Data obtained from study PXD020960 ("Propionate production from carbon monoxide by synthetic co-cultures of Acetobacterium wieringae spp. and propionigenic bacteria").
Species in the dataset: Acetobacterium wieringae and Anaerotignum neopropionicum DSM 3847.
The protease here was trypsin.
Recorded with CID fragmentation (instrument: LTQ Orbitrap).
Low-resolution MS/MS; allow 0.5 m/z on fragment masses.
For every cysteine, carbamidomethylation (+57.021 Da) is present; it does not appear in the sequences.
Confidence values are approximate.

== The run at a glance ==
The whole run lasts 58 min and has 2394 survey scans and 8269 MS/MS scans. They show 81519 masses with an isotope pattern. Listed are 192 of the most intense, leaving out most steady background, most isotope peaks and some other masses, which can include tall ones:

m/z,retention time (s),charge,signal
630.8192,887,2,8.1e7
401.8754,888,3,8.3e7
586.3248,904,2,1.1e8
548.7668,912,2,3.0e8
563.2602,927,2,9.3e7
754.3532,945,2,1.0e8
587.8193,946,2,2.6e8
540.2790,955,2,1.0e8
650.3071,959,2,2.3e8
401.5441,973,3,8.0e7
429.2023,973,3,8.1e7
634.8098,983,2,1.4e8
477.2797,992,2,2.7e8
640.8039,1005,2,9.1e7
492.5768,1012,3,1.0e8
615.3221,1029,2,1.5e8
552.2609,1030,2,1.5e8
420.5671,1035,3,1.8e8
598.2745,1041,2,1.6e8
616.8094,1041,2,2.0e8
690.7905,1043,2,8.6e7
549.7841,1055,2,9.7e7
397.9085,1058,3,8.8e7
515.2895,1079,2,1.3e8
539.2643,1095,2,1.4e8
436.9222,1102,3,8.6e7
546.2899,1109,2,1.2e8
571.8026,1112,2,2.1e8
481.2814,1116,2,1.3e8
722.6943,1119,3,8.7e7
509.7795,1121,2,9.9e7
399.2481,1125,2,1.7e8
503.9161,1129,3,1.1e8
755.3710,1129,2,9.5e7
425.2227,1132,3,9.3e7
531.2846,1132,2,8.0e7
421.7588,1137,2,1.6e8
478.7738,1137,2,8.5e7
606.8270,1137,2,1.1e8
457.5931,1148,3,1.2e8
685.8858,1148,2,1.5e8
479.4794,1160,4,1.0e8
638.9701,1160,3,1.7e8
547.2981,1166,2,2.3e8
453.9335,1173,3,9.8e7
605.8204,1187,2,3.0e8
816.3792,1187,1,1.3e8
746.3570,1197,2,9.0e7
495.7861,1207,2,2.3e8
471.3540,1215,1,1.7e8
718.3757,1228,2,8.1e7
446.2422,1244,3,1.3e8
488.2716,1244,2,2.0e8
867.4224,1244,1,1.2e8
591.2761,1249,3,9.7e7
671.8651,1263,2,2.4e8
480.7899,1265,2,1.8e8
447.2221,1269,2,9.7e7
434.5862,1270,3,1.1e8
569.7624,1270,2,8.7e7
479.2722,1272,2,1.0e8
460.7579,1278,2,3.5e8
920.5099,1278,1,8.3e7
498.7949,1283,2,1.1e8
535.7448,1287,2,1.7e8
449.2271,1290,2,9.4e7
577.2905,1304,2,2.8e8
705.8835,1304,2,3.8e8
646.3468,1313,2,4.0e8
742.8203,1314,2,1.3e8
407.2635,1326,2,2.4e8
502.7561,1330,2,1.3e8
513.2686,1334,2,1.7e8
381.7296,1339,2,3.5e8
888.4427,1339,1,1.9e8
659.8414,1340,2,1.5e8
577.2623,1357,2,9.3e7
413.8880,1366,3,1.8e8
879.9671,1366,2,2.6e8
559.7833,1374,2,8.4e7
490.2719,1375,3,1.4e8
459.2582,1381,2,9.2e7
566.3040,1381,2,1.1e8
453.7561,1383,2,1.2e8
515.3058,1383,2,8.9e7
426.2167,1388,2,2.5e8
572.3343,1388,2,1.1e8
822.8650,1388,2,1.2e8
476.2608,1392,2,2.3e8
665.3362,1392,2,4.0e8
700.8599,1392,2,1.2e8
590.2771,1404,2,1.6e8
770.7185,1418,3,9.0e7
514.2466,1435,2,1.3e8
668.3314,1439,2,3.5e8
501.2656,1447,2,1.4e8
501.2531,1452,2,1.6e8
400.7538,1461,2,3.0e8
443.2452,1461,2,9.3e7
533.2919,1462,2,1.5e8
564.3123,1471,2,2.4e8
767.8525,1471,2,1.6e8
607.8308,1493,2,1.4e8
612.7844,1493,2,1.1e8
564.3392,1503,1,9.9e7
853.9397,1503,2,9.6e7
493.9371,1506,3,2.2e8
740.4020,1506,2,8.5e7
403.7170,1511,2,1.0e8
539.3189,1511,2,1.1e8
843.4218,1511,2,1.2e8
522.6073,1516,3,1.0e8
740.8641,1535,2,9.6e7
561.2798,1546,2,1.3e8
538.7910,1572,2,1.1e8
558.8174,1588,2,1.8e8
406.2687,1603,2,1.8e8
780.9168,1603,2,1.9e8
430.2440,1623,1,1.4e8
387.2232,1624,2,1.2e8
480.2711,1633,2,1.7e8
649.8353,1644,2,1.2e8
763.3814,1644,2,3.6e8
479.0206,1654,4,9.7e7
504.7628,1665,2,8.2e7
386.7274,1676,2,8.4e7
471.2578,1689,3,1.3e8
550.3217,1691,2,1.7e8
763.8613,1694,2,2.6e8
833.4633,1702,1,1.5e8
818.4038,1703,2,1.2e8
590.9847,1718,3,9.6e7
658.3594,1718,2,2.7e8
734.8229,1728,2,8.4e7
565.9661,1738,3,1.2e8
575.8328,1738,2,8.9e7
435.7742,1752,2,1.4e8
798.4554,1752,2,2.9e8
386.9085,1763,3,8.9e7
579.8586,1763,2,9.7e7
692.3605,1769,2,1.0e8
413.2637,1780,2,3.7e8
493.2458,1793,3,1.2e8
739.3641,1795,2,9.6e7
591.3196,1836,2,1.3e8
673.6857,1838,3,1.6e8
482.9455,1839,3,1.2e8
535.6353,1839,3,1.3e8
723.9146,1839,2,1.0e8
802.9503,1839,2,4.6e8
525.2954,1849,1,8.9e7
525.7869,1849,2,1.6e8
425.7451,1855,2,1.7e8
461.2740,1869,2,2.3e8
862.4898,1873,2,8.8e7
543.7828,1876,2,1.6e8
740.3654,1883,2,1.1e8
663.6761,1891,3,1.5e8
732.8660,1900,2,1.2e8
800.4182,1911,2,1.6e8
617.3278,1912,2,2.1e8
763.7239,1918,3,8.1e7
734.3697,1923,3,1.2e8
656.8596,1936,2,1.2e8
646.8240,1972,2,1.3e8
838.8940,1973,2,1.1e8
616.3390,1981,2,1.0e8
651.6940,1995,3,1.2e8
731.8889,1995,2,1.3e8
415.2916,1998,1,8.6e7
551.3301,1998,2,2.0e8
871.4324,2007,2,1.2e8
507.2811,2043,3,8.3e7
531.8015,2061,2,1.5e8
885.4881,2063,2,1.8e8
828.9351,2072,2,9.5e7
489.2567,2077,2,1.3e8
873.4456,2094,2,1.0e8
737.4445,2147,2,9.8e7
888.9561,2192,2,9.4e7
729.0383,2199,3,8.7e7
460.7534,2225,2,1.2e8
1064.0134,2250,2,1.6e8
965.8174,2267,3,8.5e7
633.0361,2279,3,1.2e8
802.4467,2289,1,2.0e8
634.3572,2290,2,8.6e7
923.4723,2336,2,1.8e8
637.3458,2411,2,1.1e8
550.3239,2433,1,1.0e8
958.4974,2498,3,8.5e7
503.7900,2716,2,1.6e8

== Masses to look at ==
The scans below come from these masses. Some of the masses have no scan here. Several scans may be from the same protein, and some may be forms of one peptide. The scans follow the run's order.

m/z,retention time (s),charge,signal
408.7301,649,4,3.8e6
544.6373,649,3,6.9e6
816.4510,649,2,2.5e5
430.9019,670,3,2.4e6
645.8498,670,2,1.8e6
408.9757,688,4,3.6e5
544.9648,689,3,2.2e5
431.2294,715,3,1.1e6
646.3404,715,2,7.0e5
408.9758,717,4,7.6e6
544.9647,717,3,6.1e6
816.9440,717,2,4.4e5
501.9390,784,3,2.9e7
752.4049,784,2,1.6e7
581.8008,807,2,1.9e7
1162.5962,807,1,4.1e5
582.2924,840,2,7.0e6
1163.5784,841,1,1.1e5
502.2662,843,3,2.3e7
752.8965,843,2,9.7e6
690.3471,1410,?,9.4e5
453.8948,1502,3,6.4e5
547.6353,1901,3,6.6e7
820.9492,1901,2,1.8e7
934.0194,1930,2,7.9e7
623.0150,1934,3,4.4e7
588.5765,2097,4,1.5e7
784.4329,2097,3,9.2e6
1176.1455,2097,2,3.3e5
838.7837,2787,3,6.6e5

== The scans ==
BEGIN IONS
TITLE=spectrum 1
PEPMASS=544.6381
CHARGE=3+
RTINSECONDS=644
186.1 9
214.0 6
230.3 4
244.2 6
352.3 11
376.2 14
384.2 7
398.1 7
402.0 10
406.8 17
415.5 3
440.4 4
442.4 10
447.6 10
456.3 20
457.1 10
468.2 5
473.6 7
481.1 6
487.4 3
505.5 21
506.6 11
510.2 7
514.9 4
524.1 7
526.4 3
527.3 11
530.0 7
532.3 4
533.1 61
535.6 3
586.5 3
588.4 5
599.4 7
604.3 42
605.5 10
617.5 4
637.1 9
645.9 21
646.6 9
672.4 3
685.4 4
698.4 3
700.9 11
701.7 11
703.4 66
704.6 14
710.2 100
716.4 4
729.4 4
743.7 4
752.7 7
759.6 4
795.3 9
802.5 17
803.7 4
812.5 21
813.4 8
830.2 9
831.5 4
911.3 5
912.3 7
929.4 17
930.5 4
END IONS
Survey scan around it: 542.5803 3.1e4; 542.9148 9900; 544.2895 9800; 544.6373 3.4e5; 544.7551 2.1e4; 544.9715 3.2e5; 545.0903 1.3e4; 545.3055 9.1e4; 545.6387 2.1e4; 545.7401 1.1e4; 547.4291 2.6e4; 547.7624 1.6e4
Assigned peaks:
376.2 y3
604.3 y5
703.4 y6
352.3 y6 2+
802.5 y7
402.0 y7 2+
588.4 y11 2+
645.9 y12 2+
710.2 y13 2+
759.6 y14 2+
214.0 b2
672.4 b6
729.4 b7
830.2 b8
929.4 b9
514.9 b10 2+
685.4 y6-H2O
700.9 y13-H2O 2+
812.5 b8-H2O
406.8 b8-H2O 2+
456.3 b9-H2O 2+
186.1 a2
605.5 y5 isotope
704.6 y6 isotope
803.7 y7 isotope
813.4 b8-H2O isotope
930.5 b9 isotope
First choice: NVKDTNGTVVVETKK
How sure: secure, 99%

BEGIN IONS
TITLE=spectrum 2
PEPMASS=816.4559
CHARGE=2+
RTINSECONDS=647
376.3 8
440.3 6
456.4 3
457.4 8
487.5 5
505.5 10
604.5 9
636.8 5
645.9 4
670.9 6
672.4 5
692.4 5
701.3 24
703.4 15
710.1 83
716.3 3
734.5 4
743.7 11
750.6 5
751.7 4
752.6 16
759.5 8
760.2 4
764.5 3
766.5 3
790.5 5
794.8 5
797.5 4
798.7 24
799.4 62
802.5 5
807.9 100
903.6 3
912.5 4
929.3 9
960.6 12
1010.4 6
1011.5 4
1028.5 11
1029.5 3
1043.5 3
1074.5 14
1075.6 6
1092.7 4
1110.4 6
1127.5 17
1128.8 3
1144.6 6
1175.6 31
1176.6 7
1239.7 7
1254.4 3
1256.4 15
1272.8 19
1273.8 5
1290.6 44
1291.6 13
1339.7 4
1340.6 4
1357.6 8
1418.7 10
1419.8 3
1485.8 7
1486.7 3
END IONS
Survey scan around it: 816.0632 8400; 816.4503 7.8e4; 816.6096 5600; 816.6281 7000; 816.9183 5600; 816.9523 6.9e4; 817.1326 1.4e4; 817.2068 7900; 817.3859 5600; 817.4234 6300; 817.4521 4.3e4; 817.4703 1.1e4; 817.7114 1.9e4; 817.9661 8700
Same neutral mass as scan 1, in a different charge state and at about the same time. Shared peaks include that scan's b9, y3, y5, y6, y7, y12 2+, y13 2+ and y14 2+.
Assigned peaks:
376.3 y3
604.5 y5
703.4 y6
802.5 y7
903.6 y8
960.6 y9
1074.5 y10
1175.6 y11
1290.6 y12
645.9 y12 2+
1418.7 y13
710.1 y13 2+
759.5 y14 2+
929.3 b9
1028.5 b10
1127.5 b11
1357.6 b13
1485.8 b14
440.3 b4-NH3
912.5 b9-NH3
1010.4 b10-H2O
1339.7 b13-H2O
1340.6 b13-NH3
701.3 a7 or y13-H2O 2+
1029.5 b10 isotope
1075.6 y10 isotope
1176.6 y11 isotope
1291.6 y12 isotope
1419.8 y13 isotope
1486.7 b14 isotope
First choice: NVKDTNGTVVVETKK
How sure: secure, 99%

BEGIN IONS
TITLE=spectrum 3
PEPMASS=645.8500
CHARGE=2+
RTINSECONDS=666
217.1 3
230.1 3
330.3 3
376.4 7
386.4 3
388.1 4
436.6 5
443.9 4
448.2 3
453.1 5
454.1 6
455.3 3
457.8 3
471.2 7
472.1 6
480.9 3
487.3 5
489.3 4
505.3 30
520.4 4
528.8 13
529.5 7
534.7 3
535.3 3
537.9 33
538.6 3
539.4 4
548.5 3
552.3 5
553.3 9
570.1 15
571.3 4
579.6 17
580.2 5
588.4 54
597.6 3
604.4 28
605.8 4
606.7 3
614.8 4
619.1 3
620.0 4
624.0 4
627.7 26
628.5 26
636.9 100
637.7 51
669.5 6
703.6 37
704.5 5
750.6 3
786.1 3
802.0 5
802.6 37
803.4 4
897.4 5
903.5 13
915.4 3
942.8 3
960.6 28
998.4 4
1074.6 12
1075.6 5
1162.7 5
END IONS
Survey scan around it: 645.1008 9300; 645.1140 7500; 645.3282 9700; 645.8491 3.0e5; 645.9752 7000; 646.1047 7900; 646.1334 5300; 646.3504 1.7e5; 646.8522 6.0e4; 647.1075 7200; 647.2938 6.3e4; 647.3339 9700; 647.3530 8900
Compared with scan 1, the neutral mass is about 341.21 Da lighter. Shared peaks include that scan's y3, y5, y6 and y7. Shifted by that mass: that scan's b7 to 388.1 (b4 here), b8 to 489.3 (b5 here).
Assigned peaks:
376.4 y3
505.3 y4
604.4 y5
703.6 y6
802.6 y7
903.5 y8
960.6 y9
1074.6 y10
537.9 y10 2+
217.1 b2
388.1 b4
489.3 b5
915.4 b9
487.3 y4-H2O
528.8 y10-H2O 2+
579.6 y11-H2O 2+
471.2 b5-H2O
570.1 b6-H2O
669.5 b7-H2O
897.4 b9-H2O
998.4 b10-H2O
588.4 b6 or y11 2+
636.9 precursor-H2O 2+
704.5 y6 isotope
1075.6 y10 isotope
First choice: DTNGTVVVETKK
How sure: secure, 99%

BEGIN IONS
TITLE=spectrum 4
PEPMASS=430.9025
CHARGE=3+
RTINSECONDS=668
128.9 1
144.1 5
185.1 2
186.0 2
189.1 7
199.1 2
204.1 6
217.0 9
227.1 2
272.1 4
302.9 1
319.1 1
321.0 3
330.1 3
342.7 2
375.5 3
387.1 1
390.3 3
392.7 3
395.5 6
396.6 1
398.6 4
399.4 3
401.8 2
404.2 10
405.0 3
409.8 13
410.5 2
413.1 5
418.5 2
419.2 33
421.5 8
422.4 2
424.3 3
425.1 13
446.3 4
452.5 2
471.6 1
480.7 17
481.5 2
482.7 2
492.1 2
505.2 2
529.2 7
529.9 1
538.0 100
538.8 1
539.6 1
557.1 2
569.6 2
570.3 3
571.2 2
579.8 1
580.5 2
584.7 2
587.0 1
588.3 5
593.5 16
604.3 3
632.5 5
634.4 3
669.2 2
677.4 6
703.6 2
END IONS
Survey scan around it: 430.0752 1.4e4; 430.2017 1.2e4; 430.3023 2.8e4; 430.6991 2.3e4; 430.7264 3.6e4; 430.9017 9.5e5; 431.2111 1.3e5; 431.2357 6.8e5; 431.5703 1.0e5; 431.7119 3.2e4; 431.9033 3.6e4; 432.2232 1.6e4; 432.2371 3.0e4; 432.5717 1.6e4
Same neutral mass as scan 3, at another charge and at about the same time. Shared peaks include that scan's b2, y4, y5 and y10 2+.
Assigned peaks:
505.2 y4
604.3 y5
480.7 y9 2+
538.0 y10 2+
217.0 b2
199.1 b2-H2O
425.1 precursor-H2O 3+
First choice: DTNGTVVVETKK
How sure: secure, 99%

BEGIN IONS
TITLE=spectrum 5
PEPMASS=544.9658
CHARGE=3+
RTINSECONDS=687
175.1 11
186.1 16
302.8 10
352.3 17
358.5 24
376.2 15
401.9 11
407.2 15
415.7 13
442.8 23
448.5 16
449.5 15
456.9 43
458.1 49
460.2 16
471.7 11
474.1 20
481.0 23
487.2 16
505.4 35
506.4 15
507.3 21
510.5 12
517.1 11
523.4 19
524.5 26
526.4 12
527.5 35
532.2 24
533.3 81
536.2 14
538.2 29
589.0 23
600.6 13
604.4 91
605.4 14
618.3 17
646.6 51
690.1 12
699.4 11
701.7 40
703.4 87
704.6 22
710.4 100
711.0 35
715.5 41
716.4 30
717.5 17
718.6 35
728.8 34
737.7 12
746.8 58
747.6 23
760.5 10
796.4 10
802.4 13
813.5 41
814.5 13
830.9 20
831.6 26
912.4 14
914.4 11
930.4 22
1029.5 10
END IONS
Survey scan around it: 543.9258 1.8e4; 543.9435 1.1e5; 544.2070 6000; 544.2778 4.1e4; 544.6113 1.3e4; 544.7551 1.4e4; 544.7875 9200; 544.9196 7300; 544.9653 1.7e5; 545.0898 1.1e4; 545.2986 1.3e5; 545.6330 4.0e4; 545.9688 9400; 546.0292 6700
Relative to scan 2, the neutral mass is about 0.98 Da heavier. Shared peaks include that scan's y3, y5, y6, y7 and y13 2+.
Assigned peaks:
376.2 y3
505.4 y4
604.4 y5
302.8 y5 2+
703.4 y6
352.3 y6 2+
802.4 y7
401.9 y7 2+
481.0 y9 2+
589.0 y11 2+
646.6 y12 2+
710.4 y13 2+
831.6 b8
930.4 b9
1029.5 b10
186.1 a2
506.4 y4 isotope
605.4 y5 isotope
704.6 y6 isotope
First choice: NVKDTN[+0.9840]GTVVVETKK
How sure: probable, 95%

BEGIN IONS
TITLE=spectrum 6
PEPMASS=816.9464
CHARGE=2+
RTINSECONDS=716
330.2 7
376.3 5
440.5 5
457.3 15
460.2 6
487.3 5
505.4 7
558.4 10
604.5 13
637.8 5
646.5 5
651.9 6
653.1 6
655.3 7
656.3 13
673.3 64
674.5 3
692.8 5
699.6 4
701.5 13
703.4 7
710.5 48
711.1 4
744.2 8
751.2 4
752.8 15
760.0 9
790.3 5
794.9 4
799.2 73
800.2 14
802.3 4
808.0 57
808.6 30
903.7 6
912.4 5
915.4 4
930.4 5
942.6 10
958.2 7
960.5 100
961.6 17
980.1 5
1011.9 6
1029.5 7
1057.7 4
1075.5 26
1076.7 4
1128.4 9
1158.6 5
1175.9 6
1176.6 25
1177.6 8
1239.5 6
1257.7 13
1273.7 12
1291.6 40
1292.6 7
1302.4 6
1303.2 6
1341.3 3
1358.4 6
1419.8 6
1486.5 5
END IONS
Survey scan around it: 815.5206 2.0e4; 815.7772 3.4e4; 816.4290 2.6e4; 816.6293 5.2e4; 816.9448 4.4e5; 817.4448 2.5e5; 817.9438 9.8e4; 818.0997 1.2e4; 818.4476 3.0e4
The same neutral mass as scan 5, in a different charge state and at about the same time. Recurring here: scan 5's b10, y3, y4, y5, y6, y7, y12 2+ and y13 2+.
Assigned peaks:
376.3 y3
505.4 y4
604.5 y5
703.4 y6
802.3 y7
903.7 y8
960.5 y9
1075.5 y10
1176.6 y11
1291.6 y12
646.5 y12 2+
1419.8 y13
710.5 y13 2+
760.0 y14 2+
457.3 b4
558.4 b5
673.3 b6
930.4 b9
1029.5 b10
1128.4 b11
1257.7 b12
1486.5 b14
744.2 b14 2+
487.3 y4-H2O
942.6 y9-H2O
1057.7 y10-H2O
1158.6 y11-H2O
1273.7 y12-H2O
701.5 y13-H2O 2+
655.3 b6-H2O
656.3 b6-NH3
912.4 b9-H2O
1239.5 b12-H2O
808.0 precursor-H2O 2+
961.6 y9 isotope
1076.7 y10 isotope
1177.6 y11 isotope
1292.6 y12 isotope
First choice: NVKDTN[+0.9840]GTVVVETKK
How sure: secure, 99%

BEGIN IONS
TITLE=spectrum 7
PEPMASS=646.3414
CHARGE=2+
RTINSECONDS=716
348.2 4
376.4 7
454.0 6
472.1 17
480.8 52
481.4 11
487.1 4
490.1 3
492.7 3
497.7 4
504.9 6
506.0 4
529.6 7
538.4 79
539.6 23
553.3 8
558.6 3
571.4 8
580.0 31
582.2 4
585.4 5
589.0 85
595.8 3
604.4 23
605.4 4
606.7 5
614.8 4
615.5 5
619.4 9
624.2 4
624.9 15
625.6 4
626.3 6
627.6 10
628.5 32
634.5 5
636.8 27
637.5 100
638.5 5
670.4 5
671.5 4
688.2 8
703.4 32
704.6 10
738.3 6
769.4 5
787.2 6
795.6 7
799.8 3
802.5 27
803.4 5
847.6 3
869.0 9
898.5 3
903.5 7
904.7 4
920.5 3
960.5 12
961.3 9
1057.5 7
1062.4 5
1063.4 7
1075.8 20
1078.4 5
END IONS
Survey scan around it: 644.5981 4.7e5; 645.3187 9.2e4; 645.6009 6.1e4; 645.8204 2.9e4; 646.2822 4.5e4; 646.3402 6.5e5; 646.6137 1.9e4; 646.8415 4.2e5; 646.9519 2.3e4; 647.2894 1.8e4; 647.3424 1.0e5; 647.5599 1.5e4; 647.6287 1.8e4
Compared with scan 4, this peptide measures about 0.98 Da heavier. The peaks in common include that scan's y5, y9 2+ and y10 2+.
Assigned peaks:
604.4 y5
703.4 y6
802.5 y7
903.5 y8
960.5 y9
480.8 y9 2+
538.4 y10 2+
589.0 y11 2+
490.1 b5
688.2 b7
1057.5 y10-H2O
580.0 y11-H2O 2+
769.4 b8-H2O
472.1 b5-H2O or y9-H2O 2+
637.5 precursor-H2O 2+
605.4 y5 isotope
704.6 y6 isotope
803.4 y7 isotope
904.7 y8 isotope
First choice: DTN[+0.9840]GTVVVETKK
How sure: secure, 98%

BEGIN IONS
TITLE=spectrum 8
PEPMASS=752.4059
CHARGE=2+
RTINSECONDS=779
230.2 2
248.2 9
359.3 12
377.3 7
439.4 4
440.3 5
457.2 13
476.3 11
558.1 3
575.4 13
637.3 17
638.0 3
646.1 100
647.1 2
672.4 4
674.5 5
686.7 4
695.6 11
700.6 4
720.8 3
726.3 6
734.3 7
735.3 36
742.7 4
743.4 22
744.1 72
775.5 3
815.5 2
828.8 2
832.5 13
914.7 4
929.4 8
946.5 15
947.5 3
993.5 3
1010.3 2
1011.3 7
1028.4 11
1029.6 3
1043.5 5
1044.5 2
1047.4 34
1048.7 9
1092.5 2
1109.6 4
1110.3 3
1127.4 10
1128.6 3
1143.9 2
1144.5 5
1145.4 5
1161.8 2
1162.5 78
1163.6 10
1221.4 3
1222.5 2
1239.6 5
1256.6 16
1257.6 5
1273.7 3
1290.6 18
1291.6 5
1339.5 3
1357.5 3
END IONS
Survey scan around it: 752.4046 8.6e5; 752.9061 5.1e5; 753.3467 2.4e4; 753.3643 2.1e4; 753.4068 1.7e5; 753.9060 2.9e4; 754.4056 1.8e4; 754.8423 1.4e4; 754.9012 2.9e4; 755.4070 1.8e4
Against scan 1, this peptide measures about 128.10 Da lighter. Recurring here: that scan's b6. Moved by the same mass, divided by the ion's charge: that scan's y3 to 248.2 (y2 here), y5 to 476.3 (y4 here), y6 to 575.4 (y5 here), y7 to 674.5 (y6 here), y13 2+ to 646.1 (y12 2+ here).
Assigned peaks:
248.2 y2
377.3 y3
476.3 y4
575.4 y5
674.5 y6
775.5 y7
832.5 y8
946.5 y9
1047.4 y10
1162.5 y11
1290.6 y12
646.1 y12 2+
695.6 y13 2+
457.2 b4
672.4 b6
1028.4 b10
1127.4 b11
1256.6 b12
1357.5 b13
230.2 y2-H2O
359.3 y3-H2O
815.5 y8-NH3
1144.5 y11-H2O
1273.7 y12-NH3
440.3 b4-NH3
1010.3 b10-H2O
1109.6 b11-H2O
1239.6 b12-NH3
743.4 precursor-H2O 2+
947.5 y9 isotope
1163.6 y11 isotope
1257.6 b12 isotope
1291.6 y12 isotope
First choice: NVKDTNGTVVVETK
How sure: secure, 99%

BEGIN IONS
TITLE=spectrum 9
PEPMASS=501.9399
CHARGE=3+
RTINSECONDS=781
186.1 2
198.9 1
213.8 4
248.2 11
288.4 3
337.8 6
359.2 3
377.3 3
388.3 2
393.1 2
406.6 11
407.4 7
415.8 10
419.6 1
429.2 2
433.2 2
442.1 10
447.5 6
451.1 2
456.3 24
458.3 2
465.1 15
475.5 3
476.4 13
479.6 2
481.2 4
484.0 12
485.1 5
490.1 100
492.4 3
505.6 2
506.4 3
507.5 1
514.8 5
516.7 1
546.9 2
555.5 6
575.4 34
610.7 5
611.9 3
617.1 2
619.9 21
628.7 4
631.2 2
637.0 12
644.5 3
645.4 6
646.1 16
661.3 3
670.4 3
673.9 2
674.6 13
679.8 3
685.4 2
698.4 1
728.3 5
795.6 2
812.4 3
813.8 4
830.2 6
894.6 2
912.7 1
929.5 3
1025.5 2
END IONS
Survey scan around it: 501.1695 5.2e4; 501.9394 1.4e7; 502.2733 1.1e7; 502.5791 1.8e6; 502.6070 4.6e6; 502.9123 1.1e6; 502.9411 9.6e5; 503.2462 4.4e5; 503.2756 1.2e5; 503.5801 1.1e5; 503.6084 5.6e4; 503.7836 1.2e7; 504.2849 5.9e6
The same neutral mass as scan 8, at another charge and at about the same time. The peaks in common include scan 8's y2, y3, y4, y5, y6 and y12 2+.
Assigned peaks:
248.2 y2
377.3 y3
476.4 y4
575.4 y5
288.4 y5 2+
674.6 y6
337.8 y6 2+
646.1 y12 2+
415.8 b8 2+
929.5 b9
514.8 b10 2+
359.2 y3-H2O
637.0 y12-H2O 2+
812.4 b8-H2O
456.3 b9-H2O 2+
619.9 b12-H2O 2+
465.1 b9 2+ or y9-H2O 2+
First choice: NVKDTNGTVVVETK
How sure: secure, 99%

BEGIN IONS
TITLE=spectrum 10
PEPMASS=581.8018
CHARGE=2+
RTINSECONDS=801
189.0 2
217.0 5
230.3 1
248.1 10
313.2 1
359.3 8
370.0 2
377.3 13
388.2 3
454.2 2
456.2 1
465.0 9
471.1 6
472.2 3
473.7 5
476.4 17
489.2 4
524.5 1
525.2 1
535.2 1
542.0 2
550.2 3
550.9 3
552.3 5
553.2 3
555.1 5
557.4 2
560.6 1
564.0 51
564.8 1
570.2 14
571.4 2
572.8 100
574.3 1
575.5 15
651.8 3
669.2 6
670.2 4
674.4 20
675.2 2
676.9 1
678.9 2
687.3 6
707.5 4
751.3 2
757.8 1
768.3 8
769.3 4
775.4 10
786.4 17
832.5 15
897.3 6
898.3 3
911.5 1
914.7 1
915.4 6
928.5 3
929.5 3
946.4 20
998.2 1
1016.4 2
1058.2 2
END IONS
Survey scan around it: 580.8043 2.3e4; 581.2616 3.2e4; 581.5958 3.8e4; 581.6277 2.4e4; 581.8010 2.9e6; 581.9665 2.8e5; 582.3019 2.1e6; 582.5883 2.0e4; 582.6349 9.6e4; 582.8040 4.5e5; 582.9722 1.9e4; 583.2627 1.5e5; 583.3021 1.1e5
Compared with scan 3, this peptide measures about 128.10 Da lighter. Shared peaks include that scan's b2, b4, b5 and b9. Shifted by that mass: that scan's y3 to 248.1 (y2 here), y4 to 377.3 (y3 here), y5 to 476.4 (y4 here), y6 to 575.5 (y5 here), y7 to 674.4 (y6 here).
Assigned peaks:
248.1 y2
377.3 y3
476.4 y4
575.5 y5
674.4 y6
775.4 y7
832.5 y8
946.4 y9
473.7 y9 2+
217.0 b2
388.2 b4
489.2 b5
687.3 b7
786.4 b8
915.4 b9
928.5 y9-H2O
465.0 y9-H2O 2+
471.1 b5-H2O
570.2 b6-H2O
669.2 b7-H2O
768.3 b8-H2O
572.8 precursor-H2O 2+
769.3 b8-H2O isotope
First choice: DTNGTVVVETK
How sure: secure, 99%

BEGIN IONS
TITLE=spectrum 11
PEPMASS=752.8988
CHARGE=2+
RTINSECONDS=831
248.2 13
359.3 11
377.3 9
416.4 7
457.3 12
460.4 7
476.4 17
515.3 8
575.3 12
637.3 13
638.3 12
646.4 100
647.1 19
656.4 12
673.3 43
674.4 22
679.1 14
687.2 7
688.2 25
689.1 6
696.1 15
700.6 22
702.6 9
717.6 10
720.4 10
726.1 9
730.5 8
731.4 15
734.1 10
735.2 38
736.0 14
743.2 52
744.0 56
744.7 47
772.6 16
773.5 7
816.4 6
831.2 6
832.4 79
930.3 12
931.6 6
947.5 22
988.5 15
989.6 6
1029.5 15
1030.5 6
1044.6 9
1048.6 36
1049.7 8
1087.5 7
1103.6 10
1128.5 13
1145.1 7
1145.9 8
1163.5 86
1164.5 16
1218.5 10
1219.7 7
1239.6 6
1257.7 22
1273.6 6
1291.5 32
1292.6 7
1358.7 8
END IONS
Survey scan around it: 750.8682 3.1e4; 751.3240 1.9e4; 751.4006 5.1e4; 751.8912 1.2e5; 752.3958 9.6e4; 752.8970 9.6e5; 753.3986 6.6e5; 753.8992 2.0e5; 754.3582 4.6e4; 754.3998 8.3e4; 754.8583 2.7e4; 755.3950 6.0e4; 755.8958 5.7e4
Relative to scan 9, the neutral mass is about 0.99 Da heavier. Recurring here: scan 9's b10 2+, y2, y3, y4, y5, y6 and y12 2+.
Assigned peaks:
248.2 y2
377.3 y3
476.4 y4
575.3 y5
674.4 y6
832.4 y8
947.5 y9
1048.6 y10
1163.5 y11
1291.5 y12
646.4 y12 2+
696.1 y13 2+
457.3 b4
673.3 b6
730.5 b7
831.2 b8
416.4 b8 2+
1029.5 b10
515.3 b10 2+
1128.5 b11
1257.7 b12
1358.7 b13
359.3 y3-H2O
1273.6 y12-H2O
637.3 y12-H2O 2+
1239.6 b12-H2O
656.4 y6-H2O or b6-NH3
744.0 precursor-H2O 2+
744.7 precursor-NH3 2+
1049.7 y10 isotope
1164.5 y11 isotope
1292.6 y12 isotope
First choice: NVKDTN[+0.9840]GTVVVETK
How sure: secure, 99%

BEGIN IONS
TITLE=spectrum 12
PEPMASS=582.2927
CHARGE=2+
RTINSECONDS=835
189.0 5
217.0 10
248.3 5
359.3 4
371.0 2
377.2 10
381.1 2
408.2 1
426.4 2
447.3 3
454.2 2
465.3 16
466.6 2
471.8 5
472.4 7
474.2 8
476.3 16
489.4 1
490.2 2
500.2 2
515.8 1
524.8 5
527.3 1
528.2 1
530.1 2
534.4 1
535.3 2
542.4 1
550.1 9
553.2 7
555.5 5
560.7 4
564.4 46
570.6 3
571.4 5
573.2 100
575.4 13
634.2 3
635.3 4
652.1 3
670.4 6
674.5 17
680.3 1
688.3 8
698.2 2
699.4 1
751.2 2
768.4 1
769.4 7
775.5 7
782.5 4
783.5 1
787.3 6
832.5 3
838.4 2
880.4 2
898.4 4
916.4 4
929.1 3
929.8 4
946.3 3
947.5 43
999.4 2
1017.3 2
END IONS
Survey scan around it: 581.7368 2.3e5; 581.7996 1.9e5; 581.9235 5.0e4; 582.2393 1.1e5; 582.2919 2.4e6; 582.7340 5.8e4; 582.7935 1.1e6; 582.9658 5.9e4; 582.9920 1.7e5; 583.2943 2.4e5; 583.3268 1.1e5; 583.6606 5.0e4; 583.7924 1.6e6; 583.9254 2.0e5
Compared with scan 10, the neutral mass is about 0.98 Da heavier. Shared peaks include that scan's y2, y3, y4, y5, y6, y7, y8 and y9 2+.
Assigned peaks:
248.3 y2
377.2 y3
476.3 y4
575.4 y5
674.5 y6
775.5 y7
832.5 y8
947.5 y9
474.2 y9 2+
524.8 y10 2+
217.0 b2
688.3 b7
787.3 b8
916.4 b9
1017.3 b10
359.3 y3-H2O
465.3 y9-H2O 2+
670.4 b7-H2O
769.4 b8-H2O
898.4 b9-H2O
999.4 b10-H2O
189.0 a2
573.2 precursor-H2O 2+
First choice: DTN[+0.9840]GTVVVETK
How sure: secure, 99%

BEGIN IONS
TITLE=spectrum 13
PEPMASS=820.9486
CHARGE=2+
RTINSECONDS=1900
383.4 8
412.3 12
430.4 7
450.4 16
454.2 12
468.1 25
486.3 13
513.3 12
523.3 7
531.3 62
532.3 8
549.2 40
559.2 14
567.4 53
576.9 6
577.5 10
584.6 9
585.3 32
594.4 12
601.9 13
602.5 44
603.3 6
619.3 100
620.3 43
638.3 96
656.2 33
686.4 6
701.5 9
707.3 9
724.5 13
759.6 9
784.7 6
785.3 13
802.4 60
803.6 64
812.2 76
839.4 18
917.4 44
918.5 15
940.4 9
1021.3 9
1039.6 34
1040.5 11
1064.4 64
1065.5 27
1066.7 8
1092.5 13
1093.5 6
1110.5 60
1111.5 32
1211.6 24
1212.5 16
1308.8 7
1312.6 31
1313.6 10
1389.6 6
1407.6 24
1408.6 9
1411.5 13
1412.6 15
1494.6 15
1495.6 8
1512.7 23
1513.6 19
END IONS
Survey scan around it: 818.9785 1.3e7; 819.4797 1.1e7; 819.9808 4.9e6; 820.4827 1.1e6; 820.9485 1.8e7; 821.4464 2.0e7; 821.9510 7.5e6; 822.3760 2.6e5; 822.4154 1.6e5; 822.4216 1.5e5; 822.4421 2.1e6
Assigned peaks:
531.3 y5
602.5 y6
701.5 y7
802.4 y8
917.4 y9
1064.4 y10
1211.6 y11
1312.6 y12
1411.5 y13
1512.7 y14
430.4 b4
577.5 b5
724.5 b6
839.4 b7
940.4 b8
1039.6 b9
1110.5 b10
1308.8 b12
1407.6 b13
1494.6 b14
513.3 y5-H2O
784.7 y8-H2O
785.3 y8-NH3
412.3 b4-H2O
559.2 b5-H2O
707.3 b6-NH3
1092.5 b10-H2O
1389.6 b13-H2O
812.2 precursor-H2O 2+
532.3 y5 isotope
918.5 y9 isotope
1040.5 b9 isotope
1065.5 y10 isotope
1111.5 b10 isotope
1212.5 y11 isotope
1313.6 y12 isotope
1408.6 b13 isotope
1495.6 b14 isotope
1513.6 y14 isotope
First choice: KTVTFFDTVAPTVSK
How sure: secure, 99%

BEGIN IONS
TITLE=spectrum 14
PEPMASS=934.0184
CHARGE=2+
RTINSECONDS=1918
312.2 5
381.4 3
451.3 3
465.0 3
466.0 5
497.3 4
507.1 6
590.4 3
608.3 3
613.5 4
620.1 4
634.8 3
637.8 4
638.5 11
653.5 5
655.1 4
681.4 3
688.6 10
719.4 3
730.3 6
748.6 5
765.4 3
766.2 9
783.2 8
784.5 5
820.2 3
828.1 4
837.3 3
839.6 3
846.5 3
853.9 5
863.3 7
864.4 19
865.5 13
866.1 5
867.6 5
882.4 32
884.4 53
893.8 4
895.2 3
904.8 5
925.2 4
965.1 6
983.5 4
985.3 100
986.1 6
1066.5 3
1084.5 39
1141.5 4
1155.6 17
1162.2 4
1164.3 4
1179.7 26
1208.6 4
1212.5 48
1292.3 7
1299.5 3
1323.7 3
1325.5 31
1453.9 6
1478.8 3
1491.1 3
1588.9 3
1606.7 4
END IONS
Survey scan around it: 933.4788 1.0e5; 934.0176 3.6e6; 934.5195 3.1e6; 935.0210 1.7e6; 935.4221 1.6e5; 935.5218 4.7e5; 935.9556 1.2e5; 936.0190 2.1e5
Assigned peaks:
688.6 y6
884.4 y8
985.3 y9
1084.5 y10
1155.6 y11
1212.5 y12
1325.5 y13
784.5 y16 2+
783.2 b9
882.4 b10
983.5 b11
1179.7 b13
1606.7 b17
1066.5 y10-H2O
638.5 b7-NH3
765.4 b9-H2O
766.2 b9-NH3
864.4 b10-H2O
1588.9 b17-H2O
First choice: VLSNGALGAVTPVLQADNK
How sure: secure, 99%

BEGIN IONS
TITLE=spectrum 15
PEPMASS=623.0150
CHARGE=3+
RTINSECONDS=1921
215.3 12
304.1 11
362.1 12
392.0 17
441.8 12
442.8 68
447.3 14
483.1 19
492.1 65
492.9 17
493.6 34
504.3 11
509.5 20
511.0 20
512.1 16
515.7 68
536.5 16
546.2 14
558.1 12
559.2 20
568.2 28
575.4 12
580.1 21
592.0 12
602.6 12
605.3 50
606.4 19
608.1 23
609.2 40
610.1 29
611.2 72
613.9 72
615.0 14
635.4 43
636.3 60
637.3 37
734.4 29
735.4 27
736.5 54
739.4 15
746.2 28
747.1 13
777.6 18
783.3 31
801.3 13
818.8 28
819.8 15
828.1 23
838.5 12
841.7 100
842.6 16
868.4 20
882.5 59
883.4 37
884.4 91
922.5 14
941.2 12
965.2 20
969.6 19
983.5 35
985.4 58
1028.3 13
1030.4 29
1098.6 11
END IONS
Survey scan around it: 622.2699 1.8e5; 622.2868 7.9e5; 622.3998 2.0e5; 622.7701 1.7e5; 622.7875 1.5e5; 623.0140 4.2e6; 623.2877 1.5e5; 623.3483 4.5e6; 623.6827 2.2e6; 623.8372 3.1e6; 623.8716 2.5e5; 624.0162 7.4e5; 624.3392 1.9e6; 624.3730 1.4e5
The same neutral mass as scan 14, in a different charge state and at about the same time. The peaks in common include scan 14's b9, b10, b11, y8 and y9.
Assigned peaks:
447.3 y4
575.4 y5
884.4 y8
442.8 y8 2+
985.4 y9
493.6 y9 2+
828.1 y17 2+
783.3 b9
392.0 b9 2+
882.5 b10
441.8 b10 2+
983.5 b11
492.1 b11 2+
746.2 b16 2+
558.1 y5-NH3
883.4 b10 isotope
First choice: VLSNGALGAVTPVLQADNK
How sure: probable, 90%

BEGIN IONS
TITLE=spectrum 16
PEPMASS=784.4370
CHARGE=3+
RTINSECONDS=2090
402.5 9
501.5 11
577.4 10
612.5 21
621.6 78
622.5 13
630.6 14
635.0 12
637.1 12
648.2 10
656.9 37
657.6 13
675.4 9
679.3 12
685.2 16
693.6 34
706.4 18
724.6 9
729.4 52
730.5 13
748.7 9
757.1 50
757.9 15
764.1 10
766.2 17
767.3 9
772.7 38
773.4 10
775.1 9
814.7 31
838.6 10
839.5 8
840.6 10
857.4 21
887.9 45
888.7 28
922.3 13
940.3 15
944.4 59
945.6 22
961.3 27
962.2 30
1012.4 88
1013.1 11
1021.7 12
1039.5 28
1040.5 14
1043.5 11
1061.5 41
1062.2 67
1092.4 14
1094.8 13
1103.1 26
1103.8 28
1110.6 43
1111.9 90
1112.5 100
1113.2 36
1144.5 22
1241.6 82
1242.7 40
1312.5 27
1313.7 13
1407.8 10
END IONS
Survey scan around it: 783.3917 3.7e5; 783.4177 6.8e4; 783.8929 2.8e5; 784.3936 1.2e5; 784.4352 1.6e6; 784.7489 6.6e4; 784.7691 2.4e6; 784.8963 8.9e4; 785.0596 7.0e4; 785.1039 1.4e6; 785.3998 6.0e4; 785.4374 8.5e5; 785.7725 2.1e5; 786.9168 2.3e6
Compared with scan 13, this peptide measures about 710.41 Da heavier. The peaks in common include that scan's b5, b8, b9, b10 and b13. Moved by the same mass: scan 13's y5 to 1241.6 (y12 here).
Assigned peaks:
501.5 y5
729.4 y7
857.4 y8
944.4 y9
1043.5 y10
1144.5 y11
1241.6 y12
621.6 y12 2+
656.9 y13 2+
757.1 y15 2+
814.7 y16 2+
887.9 y17 2+
961.3 y18 2+
1012.4 y19 2+
1061.5 y20 2+
1112.5 y21 2+
577.4 b5
940.3 b8
1039.5 b9
1110.6 b10
1407.8 b13
1092.4 b10-H2O
706.4 y14 2+ or b6-H2O
1103.1 b21 2+ or y21-H2O 2+
730.5 y7 isotope
945.6 y9 isotope
1040.5 b9 isotope
1242.7 y12 isotope
First choice: KTVTFFDTVAPTVSKVEVTGPK
How sure: secure, 99%

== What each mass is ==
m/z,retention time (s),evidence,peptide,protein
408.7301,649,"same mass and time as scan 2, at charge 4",NVKDTNGTVVVETKK,Clostridial hydrophobic W (A0A5D0WNU2)
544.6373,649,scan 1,NVKDTNGTVVVETKK,Clostridial hydrophobic W (A0A5D0WNU2)
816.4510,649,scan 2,NVKDTNGTVVVETKK,Clostridial hydrophobic W (A0A5D0WNU2)
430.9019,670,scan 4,DTNGTVVVETKK,Clostridial hydrophobic W (A0A5D0WNU2)
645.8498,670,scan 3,DTNGTVVVETKK,Clostridial hydrophobic W (A0A5D0WNU2)
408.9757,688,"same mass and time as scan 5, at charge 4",NVKDTN[+0.9840]GTVVVETKK,Clostridial hydrophobic W (A0A5D0WNU2)
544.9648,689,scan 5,NVKDTN[+0.9840]GTVVVETKK,Clostridial hydrophobic W (A0A5D0WNU2)
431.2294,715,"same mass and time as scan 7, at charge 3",DTN[+0.9840]GTVVVETKK,Clostridial hydrophobic W (A0A5D0WNU2)
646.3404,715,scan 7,DTN[+0.9840]GTVVVETKK,Clostridial hydrophobic W (A0A5D0WNU2)
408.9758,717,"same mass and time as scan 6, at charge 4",NVKDTN[+0.9840]GTVVVETKK,Clostridial hydrophobic W (A0A5D0WNU2)
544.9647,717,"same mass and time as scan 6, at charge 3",NVKDTN[+0.9840]GTVVVETKK,Clostridial hydrophobic W (A0A5D0WNU2)
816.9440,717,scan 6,NVKDTN[+0.9840]GTVVVETKK,Clostridial hydrophobic W (A0A5D0WNU2)
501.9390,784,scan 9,NVKDTNGTVVVETK,Clostridial hydrophobic W (A0A5D0WNU2)
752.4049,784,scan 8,NVKDTNGTVVVETK,Clostridial hydrophobic W (A0A5D0WNU2)
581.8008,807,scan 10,DTNGTVVVETK,Clostridial hydrophobic W (A0A5D0WNU2)
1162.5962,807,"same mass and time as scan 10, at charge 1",DTNGTVVVETK,Clostridial hydrophobic W (A0A5D0WNU2)
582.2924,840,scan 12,DTN[+0.9840]GTVVVETK,Clostridial hydrophobic W (A0A5D0WNU2)
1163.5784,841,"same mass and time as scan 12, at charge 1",DTN[+0.9840]GTVVVETK,Clostridial hydrophobic W (A0A5D0WNU2)
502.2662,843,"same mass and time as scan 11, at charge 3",NVKDTN[+0.9840]GTVVVETK,Clostridial hydrophobic W (A0A5D0WNU2)
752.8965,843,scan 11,NVKDTN[+0.9840]GTVVVETK,Clostridial hydrophobic W (A0A5D0WNU2)
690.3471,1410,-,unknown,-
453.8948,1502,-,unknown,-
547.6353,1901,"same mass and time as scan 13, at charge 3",KTVTFFDTVAPTVSK,Clostridial hydrophobic W (A0A5D0WNU2)
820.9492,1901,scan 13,KTVTFFDTVAPTVSK,Clostridial hydrophobic W (A0A5D0WNU2)
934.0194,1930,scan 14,VLSNGALGAVTPVLQADNK,Clostridial hydrophobic W (A0A5D0WNU2)
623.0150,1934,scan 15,VLSNGALGAVTPVLQADNK,Clostridial hydrophobic W (A0A5D0WNU2)
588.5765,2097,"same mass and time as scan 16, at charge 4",KTVTFFDTVAPTVSKVEVTGPK,Clostridial hydrophobic W (A0A5D0WNU2)
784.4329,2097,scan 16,KTVTFFDTVAPTVSKVEVTGPK,Clostridial hydrophobic W (A0A5D0WNU2)
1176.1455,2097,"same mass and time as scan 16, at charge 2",KTVTFFDTVAPTVSKVEVTGPK,Clostridial hydrophobic W (A0A5D0WNU2)
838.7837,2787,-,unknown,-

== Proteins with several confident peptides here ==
- Scans 1, 2, 3, 4, 5, 6, 7, 8, 9, 10, 11, 12, 13, 14, 15 and 16: 7 peptides of Clostridial hydrophobic W (FXB42_07820, A0A5D0WNU2). These scans cover residues 289-307 and 329-364 of its 1113 residues.